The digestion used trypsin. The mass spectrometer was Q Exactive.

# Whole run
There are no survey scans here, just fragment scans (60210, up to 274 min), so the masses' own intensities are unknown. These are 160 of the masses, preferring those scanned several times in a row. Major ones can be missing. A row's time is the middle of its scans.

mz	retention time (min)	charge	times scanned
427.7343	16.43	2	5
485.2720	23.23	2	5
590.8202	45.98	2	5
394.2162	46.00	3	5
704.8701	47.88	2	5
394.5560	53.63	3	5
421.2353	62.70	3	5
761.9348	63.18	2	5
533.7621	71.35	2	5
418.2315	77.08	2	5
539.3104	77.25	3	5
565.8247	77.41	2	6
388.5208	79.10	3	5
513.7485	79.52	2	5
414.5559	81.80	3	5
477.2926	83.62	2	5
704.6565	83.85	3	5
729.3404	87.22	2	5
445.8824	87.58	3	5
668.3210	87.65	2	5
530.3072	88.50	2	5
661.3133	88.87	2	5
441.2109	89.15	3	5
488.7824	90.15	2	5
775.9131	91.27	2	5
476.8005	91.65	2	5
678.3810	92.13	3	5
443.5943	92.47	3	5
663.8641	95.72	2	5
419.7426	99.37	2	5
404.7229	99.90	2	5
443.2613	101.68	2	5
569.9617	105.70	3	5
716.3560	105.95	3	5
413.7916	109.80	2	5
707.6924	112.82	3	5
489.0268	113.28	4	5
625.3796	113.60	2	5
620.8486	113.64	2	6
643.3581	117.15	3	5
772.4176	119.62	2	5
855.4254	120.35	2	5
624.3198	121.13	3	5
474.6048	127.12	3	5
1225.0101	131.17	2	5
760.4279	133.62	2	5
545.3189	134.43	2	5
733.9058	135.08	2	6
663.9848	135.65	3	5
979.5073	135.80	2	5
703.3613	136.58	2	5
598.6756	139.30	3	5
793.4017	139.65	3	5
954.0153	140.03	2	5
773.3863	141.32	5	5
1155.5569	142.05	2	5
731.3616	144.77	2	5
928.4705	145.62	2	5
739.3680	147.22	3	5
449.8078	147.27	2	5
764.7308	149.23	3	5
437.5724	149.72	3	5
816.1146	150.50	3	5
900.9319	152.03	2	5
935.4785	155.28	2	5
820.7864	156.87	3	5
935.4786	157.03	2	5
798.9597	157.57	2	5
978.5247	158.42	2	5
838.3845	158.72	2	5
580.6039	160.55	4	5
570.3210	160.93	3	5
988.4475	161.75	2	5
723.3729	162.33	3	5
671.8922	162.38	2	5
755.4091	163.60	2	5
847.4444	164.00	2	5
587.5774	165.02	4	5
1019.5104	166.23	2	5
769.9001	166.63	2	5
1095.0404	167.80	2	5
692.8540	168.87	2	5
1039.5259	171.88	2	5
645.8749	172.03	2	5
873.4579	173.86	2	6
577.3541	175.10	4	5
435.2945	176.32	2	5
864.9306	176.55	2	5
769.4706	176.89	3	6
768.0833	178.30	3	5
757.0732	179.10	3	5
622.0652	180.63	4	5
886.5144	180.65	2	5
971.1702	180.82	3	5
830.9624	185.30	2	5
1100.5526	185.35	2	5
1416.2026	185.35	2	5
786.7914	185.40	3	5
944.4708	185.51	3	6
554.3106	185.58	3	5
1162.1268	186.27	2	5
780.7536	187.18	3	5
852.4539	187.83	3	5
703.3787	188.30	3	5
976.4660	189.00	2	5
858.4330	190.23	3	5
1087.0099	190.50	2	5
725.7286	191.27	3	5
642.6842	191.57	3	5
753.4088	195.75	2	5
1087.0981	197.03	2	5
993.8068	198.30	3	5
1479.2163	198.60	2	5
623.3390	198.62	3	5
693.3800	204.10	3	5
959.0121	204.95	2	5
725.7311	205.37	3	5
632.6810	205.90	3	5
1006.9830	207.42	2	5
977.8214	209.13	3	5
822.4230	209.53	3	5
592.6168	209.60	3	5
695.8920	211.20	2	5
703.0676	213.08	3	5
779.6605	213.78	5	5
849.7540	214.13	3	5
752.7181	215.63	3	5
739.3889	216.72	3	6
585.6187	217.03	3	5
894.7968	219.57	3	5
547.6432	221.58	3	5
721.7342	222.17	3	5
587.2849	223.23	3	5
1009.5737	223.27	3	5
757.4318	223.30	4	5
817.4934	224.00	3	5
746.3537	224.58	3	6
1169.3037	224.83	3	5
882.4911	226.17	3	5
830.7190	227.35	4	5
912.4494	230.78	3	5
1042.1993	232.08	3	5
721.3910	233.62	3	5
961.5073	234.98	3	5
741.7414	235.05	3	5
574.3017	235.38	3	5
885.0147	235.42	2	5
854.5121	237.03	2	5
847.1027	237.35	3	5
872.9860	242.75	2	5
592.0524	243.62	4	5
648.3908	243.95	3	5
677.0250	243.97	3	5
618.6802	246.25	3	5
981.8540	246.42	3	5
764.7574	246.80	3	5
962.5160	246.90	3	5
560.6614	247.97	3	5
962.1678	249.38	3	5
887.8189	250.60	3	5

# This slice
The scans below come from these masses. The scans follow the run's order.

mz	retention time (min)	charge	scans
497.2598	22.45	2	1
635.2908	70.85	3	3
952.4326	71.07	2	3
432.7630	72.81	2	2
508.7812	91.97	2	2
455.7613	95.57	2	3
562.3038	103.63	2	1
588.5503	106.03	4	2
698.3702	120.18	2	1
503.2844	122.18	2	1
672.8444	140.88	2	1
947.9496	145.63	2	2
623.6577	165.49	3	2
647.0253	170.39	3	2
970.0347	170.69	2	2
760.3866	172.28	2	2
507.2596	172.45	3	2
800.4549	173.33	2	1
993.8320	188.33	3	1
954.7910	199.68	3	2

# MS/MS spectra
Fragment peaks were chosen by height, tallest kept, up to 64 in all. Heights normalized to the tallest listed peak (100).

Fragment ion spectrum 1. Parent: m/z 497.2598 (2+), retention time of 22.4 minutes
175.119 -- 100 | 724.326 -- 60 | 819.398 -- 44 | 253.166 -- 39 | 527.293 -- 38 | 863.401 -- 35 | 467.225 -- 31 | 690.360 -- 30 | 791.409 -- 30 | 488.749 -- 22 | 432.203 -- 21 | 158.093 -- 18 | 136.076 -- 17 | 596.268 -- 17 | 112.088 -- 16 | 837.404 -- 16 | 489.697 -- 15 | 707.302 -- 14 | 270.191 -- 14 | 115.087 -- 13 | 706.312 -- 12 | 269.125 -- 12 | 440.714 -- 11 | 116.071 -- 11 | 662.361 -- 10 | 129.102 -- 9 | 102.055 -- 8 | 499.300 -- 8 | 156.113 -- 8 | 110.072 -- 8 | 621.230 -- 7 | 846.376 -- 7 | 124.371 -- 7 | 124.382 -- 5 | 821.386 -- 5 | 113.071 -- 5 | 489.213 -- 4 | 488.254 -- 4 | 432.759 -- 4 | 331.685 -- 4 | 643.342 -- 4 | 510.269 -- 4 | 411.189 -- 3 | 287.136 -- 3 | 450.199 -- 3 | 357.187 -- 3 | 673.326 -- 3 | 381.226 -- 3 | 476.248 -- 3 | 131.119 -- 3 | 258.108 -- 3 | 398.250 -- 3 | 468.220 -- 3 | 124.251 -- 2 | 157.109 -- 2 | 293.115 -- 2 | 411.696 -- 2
Leading candidate: IRQEYER, probability 0.99
What each peak is:
mz,ion
102.06,Imm-E
112.09,Imm-R-NH3
136.08,Imm-Y
157.11,y1-H2O
158.09,y1-NH3
175.12,y1
253.17,b2-NH3
258.11,internal QE
270.19,b2
287.14,y2-NH3
293.12,internal EY
381.23,b3-NH3
398.25,b3
432.20,y6-NH3(2+)
440.71,y6(2+)
450.20,y3-NH3
467.23,y3
488.25,p-H2O(2+)
488.75,p-NH3(2+)
499.30,a4
510.27,b4-NH3
527.29,b4
596.27,y4
662.36,a5
673.33,b5-NH3
690.36,b5
706.31,y5-H2O
707.30,y5-NH3
724.33,y5
791.41,a6
819.40,b6
863.40,y6-NH3

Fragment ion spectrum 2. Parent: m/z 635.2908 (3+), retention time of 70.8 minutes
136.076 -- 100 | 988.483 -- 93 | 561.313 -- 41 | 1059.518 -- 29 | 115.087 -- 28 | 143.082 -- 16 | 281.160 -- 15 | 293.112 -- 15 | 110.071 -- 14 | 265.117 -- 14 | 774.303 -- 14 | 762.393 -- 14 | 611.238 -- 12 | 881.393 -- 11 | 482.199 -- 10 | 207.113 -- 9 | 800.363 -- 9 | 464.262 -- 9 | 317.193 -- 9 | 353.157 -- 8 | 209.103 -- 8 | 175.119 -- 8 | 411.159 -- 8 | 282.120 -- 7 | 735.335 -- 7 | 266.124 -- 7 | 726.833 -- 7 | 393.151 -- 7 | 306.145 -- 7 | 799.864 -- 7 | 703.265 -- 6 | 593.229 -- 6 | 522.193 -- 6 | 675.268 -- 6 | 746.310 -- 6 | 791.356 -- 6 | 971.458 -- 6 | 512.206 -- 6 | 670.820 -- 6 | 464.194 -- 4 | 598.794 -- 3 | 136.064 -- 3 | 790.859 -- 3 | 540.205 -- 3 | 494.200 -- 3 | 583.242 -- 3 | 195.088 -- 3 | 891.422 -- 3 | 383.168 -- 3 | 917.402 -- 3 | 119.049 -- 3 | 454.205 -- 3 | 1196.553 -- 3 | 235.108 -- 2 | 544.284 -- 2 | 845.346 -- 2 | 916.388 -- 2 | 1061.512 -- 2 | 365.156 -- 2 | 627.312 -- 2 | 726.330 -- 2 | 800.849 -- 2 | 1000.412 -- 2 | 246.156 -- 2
Leading candidate: AAYEESGHAPESNPFAAR, probability 0.99
What each peak is:
mz,ion
110.07,Imm-H
115.09,a2
136.08,Imm-Y
143.08,b2
175.12,y1
195.09,internal GH
207.11,internal AY-CO
209.10,internal HA
235.11,internal AY
246.16,y2
265.12,internal YE-CO
266.12,internal GHA
281.16,y5(2+)
282.12,internal SGH
293.11,internal YE
306.15,b3
317.19,y3
353.16,internal SGHA
411.16,internal ESGH
464.26,y4
544.28,y5-NH3
561.31,y5
598.79,y11(2+)
627.31,y12(2+)
670.82,y13(2+)
726.33,y14-H2O(2+)
726.83,y14-NH3(2+)
735.34,y14(2+)
762.39,y7
790.86,y15-H2O(2+)
791.36,y15-NH3(2+)
799.86,y15(2+)
800.36,y15(2+) 13C
845.35,b8
881.39,y16(2+)
891.42,y8
916.39,b9
971.46,y9-NH3
988.48,y9
1059.52,y10

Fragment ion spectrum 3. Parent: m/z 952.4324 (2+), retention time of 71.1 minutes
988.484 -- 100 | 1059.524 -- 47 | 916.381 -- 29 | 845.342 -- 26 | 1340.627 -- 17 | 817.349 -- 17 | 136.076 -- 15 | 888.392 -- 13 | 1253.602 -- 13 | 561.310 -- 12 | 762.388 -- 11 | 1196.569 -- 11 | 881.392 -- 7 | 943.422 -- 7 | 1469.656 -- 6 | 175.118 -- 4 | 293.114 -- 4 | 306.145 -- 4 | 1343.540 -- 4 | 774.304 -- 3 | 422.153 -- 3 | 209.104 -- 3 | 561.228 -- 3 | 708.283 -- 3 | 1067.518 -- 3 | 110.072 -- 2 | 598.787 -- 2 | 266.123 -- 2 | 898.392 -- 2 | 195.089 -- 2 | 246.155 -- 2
The same neutral mass as scan 2, in a different charge state and at about the same time. Recurring here: scan 2's y1, y2, y5, y7, y9, y10, y11(2+) and y16(2+).
Leading candidate: AAYEESGHAPESNPFAAR, probability 0.99
What each peak is:
mz,ion
110.07,Imm-H
136.08,Imm-Y
175.12,y1
195.09,internal GH
209.10,internal HA
246.16,y2
266.12,internal GHA
293.11,internal YE
306.15,b3
422.15,internal YEE
561.31,y5
598.79,y11(2+)
708.28,b7
762.39,y7
817.35,a8
845.34,b8
881.39,y16(2+)
916.38,b9
943.42,p-H2O(2+)
988.48,y9
1059.52,y10
1196.57,y11
1253.60,y12
1340.63,y13
1343.54,b13
1469.66,y14

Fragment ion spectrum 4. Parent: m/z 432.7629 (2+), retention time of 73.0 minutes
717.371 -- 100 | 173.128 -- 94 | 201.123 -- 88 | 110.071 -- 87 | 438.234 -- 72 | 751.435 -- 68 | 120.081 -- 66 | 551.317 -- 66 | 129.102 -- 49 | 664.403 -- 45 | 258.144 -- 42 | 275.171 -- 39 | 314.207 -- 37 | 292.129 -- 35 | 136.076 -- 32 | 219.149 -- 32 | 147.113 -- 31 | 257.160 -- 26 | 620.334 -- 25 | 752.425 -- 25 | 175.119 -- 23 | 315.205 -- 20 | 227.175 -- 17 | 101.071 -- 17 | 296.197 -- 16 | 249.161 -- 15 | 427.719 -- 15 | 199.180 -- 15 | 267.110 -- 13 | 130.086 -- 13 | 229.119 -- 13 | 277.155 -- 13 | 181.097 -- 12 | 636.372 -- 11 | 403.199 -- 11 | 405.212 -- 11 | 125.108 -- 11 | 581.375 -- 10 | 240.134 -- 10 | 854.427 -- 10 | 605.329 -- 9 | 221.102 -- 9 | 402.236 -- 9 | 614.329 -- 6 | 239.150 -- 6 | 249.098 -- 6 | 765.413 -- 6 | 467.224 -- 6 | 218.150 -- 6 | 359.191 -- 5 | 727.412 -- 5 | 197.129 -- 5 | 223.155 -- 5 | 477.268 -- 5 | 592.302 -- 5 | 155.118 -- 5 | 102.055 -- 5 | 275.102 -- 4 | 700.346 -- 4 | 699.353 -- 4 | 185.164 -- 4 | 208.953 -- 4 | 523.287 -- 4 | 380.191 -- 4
Leading candidate: LSILYQK, probability 0.95
What each peak is:
mz,ion
101.07,Imm-Q
129.10,y1-H2O
130.09,y1-NH3
136.08,Imm-Y
147.11,y1
173.13,a2
199.18,internal IL-CO
201.12,b2
227.18,internal IL
249.16,internal LY-CO
257.16,y2-H2O
258.14,y2-NH3
275.17,y2
277.16,internal LY
292.13,internal YQ
296.20,b3-H2O
314.21,b3
405.21,internal LYQ
438.23,y3
477.27,internal SILY
551.32,y4
664.40,y5
751.44,y6

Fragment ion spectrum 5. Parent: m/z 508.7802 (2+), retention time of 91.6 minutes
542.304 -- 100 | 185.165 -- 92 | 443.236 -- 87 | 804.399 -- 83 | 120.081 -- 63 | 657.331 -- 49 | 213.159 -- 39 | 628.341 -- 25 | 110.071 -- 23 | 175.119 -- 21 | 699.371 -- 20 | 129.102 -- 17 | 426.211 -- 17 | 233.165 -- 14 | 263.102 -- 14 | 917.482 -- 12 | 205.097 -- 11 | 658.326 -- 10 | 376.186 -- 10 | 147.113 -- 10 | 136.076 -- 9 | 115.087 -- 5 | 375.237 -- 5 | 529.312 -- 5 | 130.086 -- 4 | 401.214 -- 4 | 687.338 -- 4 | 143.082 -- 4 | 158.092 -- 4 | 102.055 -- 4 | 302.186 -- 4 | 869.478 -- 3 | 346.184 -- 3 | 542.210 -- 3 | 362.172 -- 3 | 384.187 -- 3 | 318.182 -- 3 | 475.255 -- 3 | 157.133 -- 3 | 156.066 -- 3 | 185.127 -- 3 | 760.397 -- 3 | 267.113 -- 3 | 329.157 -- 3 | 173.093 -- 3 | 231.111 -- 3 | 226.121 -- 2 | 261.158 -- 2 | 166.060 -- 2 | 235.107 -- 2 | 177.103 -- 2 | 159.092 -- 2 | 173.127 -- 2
Leading candidate: VLFDVPNGR, probability 0.99
What each peak is:
mz,ion
120.08,Imm-F
158.09,y1-NH3
175.12,y1
185.17,a2
213.16,b2
233.17,internal LF-CO
235.11,internal FD-CO
261.16,internal LF
263.10,internal FD
329.16,y3-NH3
346.18,y3
362.17,internal FDV
376.19,internal LFD
426.21,y4-NH3
443.24,y4
475.26,b4
542.30,y5
657.33,y6
804.40,y7
917.48,y8

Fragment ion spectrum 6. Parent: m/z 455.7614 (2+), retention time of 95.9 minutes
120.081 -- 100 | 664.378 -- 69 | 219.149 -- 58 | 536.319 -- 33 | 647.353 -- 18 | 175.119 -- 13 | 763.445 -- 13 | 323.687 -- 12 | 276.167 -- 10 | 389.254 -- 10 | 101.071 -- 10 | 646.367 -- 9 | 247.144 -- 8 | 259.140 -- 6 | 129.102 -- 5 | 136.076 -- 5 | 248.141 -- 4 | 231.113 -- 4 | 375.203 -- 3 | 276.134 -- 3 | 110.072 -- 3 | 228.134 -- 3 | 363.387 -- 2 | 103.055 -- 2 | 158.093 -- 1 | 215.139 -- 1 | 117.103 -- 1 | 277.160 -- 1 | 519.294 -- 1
Leading candidate: FVQFLTR, probability 0.99
What each peak is:
mz,ion
101.07,Imm-Q
120.08,Imm-F
158.09,y1-NH3
175.12,y1
215.14,internal LT
219.15,a2
228.13,internal VQ
247.14,b2
248.14,internal QF-CO
259.14,y2-NH3
276.13,internal QF
276.17,y2
323.69,y5-H2O(2+)
375.20,b3
389.25,y3
519.29,y4-NH3
536.32,y4
646.37,y5-H2O
647.35,y5-NH3
664.38,y5
763.45,y6

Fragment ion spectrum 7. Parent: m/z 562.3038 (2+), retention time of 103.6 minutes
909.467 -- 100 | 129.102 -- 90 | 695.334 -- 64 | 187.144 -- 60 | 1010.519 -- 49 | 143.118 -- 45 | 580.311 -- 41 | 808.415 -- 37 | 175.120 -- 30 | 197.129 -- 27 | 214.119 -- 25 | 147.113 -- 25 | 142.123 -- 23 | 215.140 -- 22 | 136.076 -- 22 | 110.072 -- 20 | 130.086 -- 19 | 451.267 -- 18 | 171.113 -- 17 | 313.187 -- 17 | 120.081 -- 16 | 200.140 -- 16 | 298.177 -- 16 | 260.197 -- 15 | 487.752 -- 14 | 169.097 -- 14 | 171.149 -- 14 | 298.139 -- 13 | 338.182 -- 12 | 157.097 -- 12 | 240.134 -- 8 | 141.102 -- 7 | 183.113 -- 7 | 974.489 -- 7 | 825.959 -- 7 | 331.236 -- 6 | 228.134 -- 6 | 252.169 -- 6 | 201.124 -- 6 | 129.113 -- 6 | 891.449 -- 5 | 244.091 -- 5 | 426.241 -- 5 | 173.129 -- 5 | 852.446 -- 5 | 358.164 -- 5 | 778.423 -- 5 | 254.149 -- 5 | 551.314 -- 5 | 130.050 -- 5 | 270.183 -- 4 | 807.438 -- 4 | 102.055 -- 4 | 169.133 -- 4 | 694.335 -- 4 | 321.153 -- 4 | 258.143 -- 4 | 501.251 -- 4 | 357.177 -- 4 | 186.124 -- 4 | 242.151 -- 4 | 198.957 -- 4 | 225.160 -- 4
Leading candidate: ITTLDELYR, probability 0.99
What each peak is:
mz,ion
102.06,Imm-E
129.11,Imm-R
136.08,Imm-Y
175.12,y1
187.14,a2
197.13,b2-H2O
215.14,b2
298.18,b3-H2O
321.15,y2-NH3
338.18,y2
358.16,internal LDE
451.27,y3
580.31,y4
695.33,y5
808.42,y6
891.45,y7-H2O
909.47,y7
1010.52,y8

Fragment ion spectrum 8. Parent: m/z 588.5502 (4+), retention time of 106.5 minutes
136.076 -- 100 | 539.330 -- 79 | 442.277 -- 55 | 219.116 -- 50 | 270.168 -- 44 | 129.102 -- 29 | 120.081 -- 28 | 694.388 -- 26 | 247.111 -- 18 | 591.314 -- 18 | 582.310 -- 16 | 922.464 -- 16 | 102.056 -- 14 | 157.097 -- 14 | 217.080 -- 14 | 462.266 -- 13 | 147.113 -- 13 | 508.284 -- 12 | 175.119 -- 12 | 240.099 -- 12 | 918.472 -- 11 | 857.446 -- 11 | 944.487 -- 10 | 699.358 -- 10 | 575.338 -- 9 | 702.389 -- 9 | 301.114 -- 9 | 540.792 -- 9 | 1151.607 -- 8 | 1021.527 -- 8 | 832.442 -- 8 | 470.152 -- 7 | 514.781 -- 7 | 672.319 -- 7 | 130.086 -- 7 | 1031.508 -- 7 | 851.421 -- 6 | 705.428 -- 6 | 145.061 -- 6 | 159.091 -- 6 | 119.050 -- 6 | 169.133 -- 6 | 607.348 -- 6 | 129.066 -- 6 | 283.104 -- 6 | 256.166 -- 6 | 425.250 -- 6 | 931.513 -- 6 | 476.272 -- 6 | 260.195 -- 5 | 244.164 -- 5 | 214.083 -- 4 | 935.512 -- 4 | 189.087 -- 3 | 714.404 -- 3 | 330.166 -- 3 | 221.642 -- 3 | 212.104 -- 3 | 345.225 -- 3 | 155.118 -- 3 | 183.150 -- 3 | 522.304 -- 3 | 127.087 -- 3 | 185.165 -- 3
Leading candidate: not identified

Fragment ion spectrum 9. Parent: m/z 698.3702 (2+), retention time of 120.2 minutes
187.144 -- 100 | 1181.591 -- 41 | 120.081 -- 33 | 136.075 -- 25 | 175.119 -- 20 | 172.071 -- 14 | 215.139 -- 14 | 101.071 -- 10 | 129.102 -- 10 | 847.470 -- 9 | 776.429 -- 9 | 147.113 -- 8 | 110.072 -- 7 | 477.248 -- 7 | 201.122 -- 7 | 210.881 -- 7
Leading candidate: TIGNYASVLMAQK, probability 0.90
What each peak is:
mz,ion
101.07,Imm-Q
129.10,y1-H2O
136.08,Imm-Y
147.11,y1
172.07,internal GN
187.14,a2
215.14,b2
477.25,y4
776.43,y7
847.47,y8
1181.59,y11

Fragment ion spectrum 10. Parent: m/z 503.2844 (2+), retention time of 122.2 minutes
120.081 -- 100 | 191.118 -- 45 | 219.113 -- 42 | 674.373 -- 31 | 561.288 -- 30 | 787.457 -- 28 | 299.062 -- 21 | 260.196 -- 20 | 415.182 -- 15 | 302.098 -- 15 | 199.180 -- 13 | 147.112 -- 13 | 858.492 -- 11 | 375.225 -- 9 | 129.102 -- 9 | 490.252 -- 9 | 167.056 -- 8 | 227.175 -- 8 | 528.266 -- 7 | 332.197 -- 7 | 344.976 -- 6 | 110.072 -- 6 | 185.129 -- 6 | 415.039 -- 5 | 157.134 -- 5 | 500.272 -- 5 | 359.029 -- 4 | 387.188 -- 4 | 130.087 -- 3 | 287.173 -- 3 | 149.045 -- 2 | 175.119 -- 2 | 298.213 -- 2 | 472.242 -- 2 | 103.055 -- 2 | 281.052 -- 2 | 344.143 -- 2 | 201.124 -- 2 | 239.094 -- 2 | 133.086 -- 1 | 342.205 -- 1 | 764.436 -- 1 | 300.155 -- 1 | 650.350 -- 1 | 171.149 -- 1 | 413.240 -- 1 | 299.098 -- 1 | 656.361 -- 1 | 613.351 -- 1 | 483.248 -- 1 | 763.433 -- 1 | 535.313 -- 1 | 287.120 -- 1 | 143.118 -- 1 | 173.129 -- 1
Leading candidate: FALLADN(deam)LK, probability 0.99
What each peak is:
mz,ion
120.08,Imm-F
129.10,y1-H2O
130.09,y1-NH3
147.11,y1
157.13,internal AL-CO
185.13,internal AL
191.12,a2
199.18,internal LL-CO
219.11,b2
227.18,internal LL
260.20,y2
298.21,internal ALL
300.16,internal LAD
302.10,internal ADN(deam)
332.20,b3
344.14,internal DN(deam)L
375.23,y3
413.24,internal LLAD
415.18,internal LADN(deam)
472.24,y4-H2O
490.25,y4
561.29,y5
656.36,y6-H2O
674.37,y6
787.46,y7
858.49,y8

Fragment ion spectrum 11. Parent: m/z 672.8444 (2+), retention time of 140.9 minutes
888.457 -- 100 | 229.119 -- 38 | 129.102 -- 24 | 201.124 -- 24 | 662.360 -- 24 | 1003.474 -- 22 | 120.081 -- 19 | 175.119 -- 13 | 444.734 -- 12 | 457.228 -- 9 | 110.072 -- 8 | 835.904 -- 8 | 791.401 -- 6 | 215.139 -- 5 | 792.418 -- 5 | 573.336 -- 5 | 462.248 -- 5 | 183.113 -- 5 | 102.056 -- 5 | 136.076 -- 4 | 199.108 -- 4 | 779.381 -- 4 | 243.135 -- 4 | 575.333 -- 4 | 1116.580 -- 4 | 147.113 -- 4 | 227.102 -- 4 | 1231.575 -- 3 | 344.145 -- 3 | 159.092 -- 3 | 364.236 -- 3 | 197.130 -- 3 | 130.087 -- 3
Leading candidate: LDIDPESITWR, probability 0.99
What each peak is:
mz,ion
102.06,Imm-E
159.09,Imm-W
175.12,y1
197.13,internal IT-H2O
199.11,internal PE-CO
201.12,a2
215.14,internal IT
227.10,internal PE
229.12,b2
344.15,internal DID
444.73,y7(2+)
457.23,b4
462.25,y3
575.33,y4
662.36,y5
791.40,y6
888.46,y7
1003.47,y8
1116.58,y9
1231.58,y10

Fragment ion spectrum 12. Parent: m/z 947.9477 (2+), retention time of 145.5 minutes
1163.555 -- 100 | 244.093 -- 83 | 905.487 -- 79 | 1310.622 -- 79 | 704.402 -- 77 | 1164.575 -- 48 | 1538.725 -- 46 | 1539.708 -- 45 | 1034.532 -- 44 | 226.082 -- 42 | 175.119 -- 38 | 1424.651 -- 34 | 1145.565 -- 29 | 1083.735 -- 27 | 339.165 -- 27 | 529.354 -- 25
Leading candidate: ENINNFEENDFQILR, probability 0.99
What each peak is:
mz,ion
175.12,y1
226.08,b2-H2O
244.09,b2
339.17,b3-H2O
529.35,y4
905.49,y7
1034.53,y8
1145.57,y9-H2O
1163.56,y9
1310.62,y10
1538.73,y12

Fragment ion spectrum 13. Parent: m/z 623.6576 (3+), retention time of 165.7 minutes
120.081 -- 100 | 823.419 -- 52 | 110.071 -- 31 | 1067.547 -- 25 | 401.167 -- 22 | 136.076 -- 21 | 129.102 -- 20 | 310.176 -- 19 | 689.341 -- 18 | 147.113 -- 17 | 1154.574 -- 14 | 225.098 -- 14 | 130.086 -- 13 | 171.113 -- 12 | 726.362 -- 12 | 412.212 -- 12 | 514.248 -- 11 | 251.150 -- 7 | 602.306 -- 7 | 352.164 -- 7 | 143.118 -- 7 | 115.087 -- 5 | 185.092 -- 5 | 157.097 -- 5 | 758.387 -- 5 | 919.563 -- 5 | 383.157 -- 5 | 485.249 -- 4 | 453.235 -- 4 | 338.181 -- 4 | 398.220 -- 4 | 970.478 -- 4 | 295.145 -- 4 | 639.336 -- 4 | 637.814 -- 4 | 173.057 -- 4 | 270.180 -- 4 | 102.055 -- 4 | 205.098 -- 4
Leading candidate: LGFFLHSPFPSSEIYK, probability 0.99
What each peak is:
mz,ion
102.06,Imm-E
110.07,Imm-H
120.08,Imm-F
129.10,y1-H2O
130.09,y1-NH3
136.08,Imm-Y
143.12,a2
147.11,y1
157.10,internal SP-CO
171.11,b2
185.09,internal SP
205.10,internal GF
225.10,internal HS
251.15,internal LH
295.15,internal FF
310.18,y2
338.18,internal LHS
352.16,internal GFF
398.22,internal FLH
401.17,internal PSSE
412.21,y7(2+)
485.25,internal FLHS
514.25,internal PSSEI
639.34,y5
726.36,y6
823.42,y7
1067.55,y9
1154.57,y10

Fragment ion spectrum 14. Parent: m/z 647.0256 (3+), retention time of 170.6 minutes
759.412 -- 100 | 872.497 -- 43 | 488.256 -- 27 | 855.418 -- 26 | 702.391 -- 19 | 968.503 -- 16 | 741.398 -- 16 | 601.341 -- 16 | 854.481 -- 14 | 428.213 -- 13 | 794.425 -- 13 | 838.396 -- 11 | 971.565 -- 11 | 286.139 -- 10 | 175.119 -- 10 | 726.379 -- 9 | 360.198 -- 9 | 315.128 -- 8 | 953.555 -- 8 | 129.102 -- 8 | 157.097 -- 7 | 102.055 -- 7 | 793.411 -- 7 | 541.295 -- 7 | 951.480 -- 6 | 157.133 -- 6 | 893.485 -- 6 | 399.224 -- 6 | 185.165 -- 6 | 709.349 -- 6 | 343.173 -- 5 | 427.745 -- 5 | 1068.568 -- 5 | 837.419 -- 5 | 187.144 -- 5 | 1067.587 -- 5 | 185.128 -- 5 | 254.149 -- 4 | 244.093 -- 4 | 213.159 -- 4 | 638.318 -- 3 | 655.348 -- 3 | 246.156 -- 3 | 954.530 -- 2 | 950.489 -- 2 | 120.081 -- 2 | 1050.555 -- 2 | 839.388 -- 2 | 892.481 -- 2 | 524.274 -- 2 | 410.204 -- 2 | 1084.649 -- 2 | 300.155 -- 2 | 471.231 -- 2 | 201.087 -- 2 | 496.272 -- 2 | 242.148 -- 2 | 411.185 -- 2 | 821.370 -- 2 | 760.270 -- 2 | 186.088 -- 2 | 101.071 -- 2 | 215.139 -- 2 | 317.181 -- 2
Leading candidate: LADQLNAEIVLGTIQNAR, probability 0.99
What each peak is:
mz,ion
101.07,Imm-Q
102.06,Imm-E
157.13,a2
175.12,y1
185.13,b2
185.17,internal IV-CO
186.09,internal NA
187.14,internal TI-CO
201.09,internal AE
213.16,internal IV
215.14,internal TI
242.15,internal QL
244.09,internal DQ
246.16,y2
300.16,b3
315.13,internal ADQ
343.17,y3-NH3
360.20,y3
410.20,b4-H2O
411.19,b4-NH3
427.75,y8-H2O(2+)
428.21,b4
471.23,y4-NH3
488.26,y4
524.27,b5-NH3
541.30,b5
601.34,y5
638.32,b6-NH3
702.39,y6
709.35,b7-NH3
726.38,b7
741.40,y7-H2O
759.41,y7
838.40,b8-NH3
854.48,y8-H2O
855.42,b8
872.50,y8
950.49,b9-H2O
951.48,b9-NH3
953.56,y9-H2O
954.53,y9-NH3
968.50,b9
971.57,y9
1050.56,b10-NH3
1084.65,y10

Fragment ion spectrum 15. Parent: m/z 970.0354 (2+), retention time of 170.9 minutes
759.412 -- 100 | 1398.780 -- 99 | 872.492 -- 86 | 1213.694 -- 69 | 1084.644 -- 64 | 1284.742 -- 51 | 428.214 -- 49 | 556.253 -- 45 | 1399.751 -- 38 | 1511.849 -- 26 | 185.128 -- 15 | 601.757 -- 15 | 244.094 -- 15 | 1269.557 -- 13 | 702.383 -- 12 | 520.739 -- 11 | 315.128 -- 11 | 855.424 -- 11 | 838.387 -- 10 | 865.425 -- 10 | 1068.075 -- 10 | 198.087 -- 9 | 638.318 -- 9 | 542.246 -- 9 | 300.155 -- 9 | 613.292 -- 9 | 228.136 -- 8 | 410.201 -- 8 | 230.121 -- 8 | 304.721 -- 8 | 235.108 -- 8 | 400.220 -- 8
The same neutral mass as scan 14, in a different charge state and at about the same time. Recurring here: that scan's b2, b3, b4, b8, y6, y7, y8 and y10.
Leading candidate: LADQLNAEIVLGTIQNAR, probability 0.99
What each peak is:
mz,ion
185.13,b2
228.14,internal LN
244.09,internal DQ
300.16,b3
315.13,internal ADQ
400.22,a4
410.20,b4-H2O
428.21,b4
638.32,b6-NH3
702.38,y6
759.41,y7
838.39,b8-NH3
855.42,b8
872.49,y8
1084.64,y10
1213.69,y11
1284.74,y12
1398.78,y13
1511.85,y14

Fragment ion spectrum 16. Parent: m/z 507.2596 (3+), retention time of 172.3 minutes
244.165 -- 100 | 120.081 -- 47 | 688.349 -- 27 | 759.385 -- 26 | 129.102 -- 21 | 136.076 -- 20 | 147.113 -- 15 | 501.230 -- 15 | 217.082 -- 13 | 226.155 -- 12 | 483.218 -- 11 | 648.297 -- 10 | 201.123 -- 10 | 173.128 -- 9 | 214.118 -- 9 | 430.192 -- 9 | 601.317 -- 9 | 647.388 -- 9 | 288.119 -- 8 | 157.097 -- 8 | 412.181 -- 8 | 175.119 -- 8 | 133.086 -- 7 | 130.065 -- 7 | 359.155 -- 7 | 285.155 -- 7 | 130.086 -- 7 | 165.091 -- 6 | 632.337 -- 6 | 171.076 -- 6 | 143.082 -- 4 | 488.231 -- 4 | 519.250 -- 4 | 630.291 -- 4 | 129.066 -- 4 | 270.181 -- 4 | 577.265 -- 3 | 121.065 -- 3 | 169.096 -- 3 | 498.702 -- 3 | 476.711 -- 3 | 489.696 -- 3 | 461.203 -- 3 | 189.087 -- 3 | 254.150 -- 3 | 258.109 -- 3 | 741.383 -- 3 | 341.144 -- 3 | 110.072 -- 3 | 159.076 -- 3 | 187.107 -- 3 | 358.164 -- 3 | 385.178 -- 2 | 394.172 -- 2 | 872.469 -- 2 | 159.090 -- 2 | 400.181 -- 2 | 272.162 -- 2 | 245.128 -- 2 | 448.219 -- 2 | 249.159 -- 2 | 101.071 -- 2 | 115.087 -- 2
Leading candidate: TDAAAAFLASLEDPK, probability 0.99
What each peak is:
mz,ion
115.09,internal AA-CO
120.08,Imm-F
129.10,y1-H2O
130.09,y1-NH3
143.08,internal AA
147.11,y1
159.08,internal AS
173.13,internal SL-CO
189.09,a2
201.12,internal SL
214.12,internal AAA
217.08,b2
226.16,y2-H2O
244.17,y2
254.15,internal LAS-H2O
258.11,internal DAA
272.16,internal LAS
285.16,internal AAAA
288.12,b3
341.14,b4-H2O
359.16,b4
412.18,b5-H2O
430.19,b5
483.22,b6-H2O
488.23,y4
501.23,b6
601.32,y5
630.29,b7-H2O
648.30,b7
688.35,y6
741.38,y7-H2O
759.39,y7
872.47,y8

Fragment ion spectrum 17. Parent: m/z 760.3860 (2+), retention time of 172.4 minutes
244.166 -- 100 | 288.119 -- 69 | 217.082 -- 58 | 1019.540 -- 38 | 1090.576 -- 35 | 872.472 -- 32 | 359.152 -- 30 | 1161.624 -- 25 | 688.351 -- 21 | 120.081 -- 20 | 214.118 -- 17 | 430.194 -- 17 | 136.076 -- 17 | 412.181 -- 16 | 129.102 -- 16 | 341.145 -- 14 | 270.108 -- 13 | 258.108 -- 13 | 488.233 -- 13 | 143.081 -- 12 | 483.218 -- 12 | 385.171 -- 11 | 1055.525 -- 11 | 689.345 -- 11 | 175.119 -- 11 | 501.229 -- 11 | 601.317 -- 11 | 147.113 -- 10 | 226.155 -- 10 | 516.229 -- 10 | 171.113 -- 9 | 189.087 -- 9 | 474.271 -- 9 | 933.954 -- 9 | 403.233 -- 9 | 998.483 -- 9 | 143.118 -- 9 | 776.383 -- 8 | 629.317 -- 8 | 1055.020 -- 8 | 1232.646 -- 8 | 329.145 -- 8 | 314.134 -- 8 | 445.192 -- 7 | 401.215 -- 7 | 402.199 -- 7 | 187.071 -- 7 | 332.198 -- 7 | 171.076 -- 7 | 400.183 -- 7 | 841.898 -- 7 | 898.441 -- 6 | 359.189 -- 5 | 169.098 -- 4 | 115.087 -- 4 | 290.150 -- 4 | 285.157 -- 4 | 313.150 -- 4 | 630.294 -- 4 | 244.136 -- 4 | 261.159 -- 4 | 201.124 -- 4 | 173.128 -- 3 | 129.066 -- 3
The same neutral mass as scan 16, at another charge and at about the same time. Recurring here: scan 16's b5, b6, y1, y2, y4, y5, y6 and y8.
Leading candidate: TDAAAAFLASLEDPK, probability 0.99
What each peak is:
mz,ion
115.09,internal AA-CO
120.08,Imm-F
129.10,y1-H2O
143.08,internal AA
147.11,y1
173.13,internal SL-CO
187.07,internal DA
189.09,a2
201.12,internal SL
214.12,internal AAA
217.08,b2
226.16,y2-H2O
244.17,y2
258.11,internal DAA
261.16,internal FL
270.11,b3-H2O
285.16,internal AAAA
288.12,b3
290.15,internal AAF
329.15,internal DAAA
332.20,internal AFL
341.15,b4-H2O
359.15,b4
359.19,y3
402.20,a5
403.23,internal AAFL
412.18,b5-H2O
430.19,b5
445.19,internal SLED
483.22,b6-H2O
488.23,y4
501.23,b6
601.32,y5
630.29,b7-H2O
688.35,y6
872.47,y8
1019.54,y9
1090.58,y10
1161.62,y11
1232.65,y12

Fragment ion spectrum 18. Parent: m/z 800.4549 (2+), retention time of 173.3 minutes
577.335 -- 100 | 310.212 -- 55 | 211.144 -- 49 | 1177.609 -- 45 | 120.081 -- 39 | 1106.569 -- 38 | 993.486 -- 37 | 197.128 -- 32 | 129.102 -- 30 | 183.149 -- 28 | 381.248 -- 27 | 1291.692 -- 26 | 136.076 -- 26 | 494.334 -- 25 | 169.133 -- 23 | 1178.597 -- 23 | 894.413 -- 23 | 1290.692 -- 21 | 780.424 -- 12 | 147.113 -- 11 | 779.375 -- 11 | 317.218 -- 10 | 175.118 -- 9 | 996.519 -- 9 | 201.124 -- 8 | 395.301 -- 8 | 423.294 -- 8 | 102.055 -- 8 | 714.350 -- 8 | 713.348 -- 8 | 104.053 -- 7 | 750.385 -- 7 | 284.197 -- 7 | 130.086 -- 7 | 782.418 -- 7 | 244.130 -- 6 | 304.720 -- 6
Leading candidate: LPVLALVDSDPYGLK, probability 0.99
What each peak is:
mz,ion
129.10,y1-H2O
130.09,y1-NH3
136.08,Imm-Y
147.11,y1
169.13,internal PV-CO
183.15,a2
197.13,internal PV
211.14,b2
284.20,internal VLA
310.21,b3
317.22,y3
381.25,internal PVLA
395.30,a4
423.29,b4
494.33,b5
577.34,y5
894.41,y8
993.49,y9
1106.57,y10
1177.61,y11
1290.69,y12
1291.69,y12 13C

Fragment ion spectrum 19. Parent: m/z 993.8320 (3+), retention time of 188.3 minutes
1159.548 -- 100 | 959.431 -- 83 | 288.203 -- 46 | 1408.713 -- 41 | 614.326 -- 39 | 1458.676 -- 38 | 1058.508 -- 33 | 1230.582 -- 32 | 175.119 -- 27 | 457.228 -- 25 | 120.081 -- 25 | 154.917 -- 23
Leading candidate: KPTEGPQQMIQAVLNNATVETDNPDLR, probability 0.90
What each peak is:
mz,ion
175.12,y1
288.20,y2
614.33,y5
959.43,y8
1058.51,y9
1159.55,y10
1230.58,y11
1408.71,b13
1458.68,y13

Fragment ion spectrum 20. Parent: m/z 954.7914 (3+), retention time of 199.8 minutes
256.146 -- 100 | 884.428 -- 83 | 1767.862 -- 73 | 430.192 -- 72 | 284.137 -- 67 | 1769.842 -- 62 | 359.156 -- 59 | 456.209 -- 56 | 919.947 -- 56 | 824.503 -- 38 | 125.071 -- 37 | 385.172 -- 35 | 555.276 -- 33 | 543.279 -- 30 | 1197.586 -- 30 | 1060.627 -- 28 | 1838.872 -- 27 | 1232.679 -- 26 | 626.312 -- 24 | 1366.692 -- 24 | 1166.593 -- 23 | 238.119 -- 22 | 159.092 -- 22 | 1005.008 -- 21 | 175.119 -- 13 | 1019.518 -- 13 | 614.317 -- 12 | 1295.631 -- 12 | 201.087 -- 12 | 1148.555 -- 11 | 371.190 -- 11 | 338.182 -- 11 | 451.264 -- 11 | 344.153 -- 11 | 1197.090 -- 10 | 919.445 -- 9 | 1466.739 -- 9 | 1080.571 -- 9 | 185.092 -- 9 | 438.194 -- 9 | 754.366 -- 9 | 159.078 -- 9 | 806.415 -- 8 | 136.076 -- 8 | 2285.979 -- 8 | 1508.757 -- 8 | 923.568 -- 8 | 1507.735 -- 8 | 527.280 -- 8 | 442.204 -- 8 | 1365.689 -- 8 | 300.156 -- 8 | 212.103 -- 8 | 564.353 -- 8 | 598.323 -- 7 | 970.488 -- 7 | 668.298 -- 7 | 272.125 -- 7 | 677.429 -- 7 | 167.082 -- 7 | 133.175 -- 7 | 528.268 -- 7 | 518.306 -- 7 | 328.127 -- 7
Leading candidate: DAPWPAAEAVSPYC(cam)DGDHVFLLLYR, probability 0.99
What each peak is:
mz,ion
136.08,Imm-Y
159.08,a2
159.09,Imm-W
175.12,y1
272.13,internal AAE
300.16,internal EAV
338.18,y2
371.19,internal AEAV
451.26,y3
564.35,y4
677.43,y5
754.37,y12(2+)
824.50,y6
884.43,y14(2+)
923.57,y7
1060.63,y8
1148.56,y20(2+)
1197.09,y21(2+)
1232.68,y10
1507.74,y12
1767.86,y14

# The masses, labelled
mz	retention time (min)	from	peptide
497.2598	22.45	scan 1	IRQEYER
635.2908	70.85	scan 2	AAYEESGHAPESNPFAAR
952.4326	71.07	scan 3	AAYEESGHAPESNPFAAR
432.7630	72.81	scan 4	LSILYQK
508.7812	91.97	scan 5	VLFDVPNGR
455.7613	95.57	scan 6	FVQFLTR
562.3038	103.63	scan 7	ITTLDELYR
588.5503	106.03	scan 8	unknown
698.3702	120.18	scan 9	TIGNYASVLMAQK
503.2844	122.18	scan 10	FALLADN(deam)LK
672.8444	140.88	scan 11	LDIDPESITWR
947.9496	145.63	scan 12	ENINNFEENDFQILR
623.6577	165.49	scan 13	LGFFLHSPFPSSEIYK
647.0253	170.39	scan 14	LADQLNAEIVLGTIQNAR
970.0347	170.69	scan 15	LADQLNAEIVLGTIQNAR
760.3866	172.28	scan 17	TDAAAAFLASLEDPK
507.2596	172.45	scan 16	TDAAAAFLASLEDPK
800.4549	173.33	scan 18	LPVLALVDSDPYGLK
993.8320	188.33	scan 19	KPTEGPQQMIQAVLNNATVETDNPDLR
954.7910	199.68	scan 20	DAPWPAAEAVSPYC(cam)DGDHVFLLLYR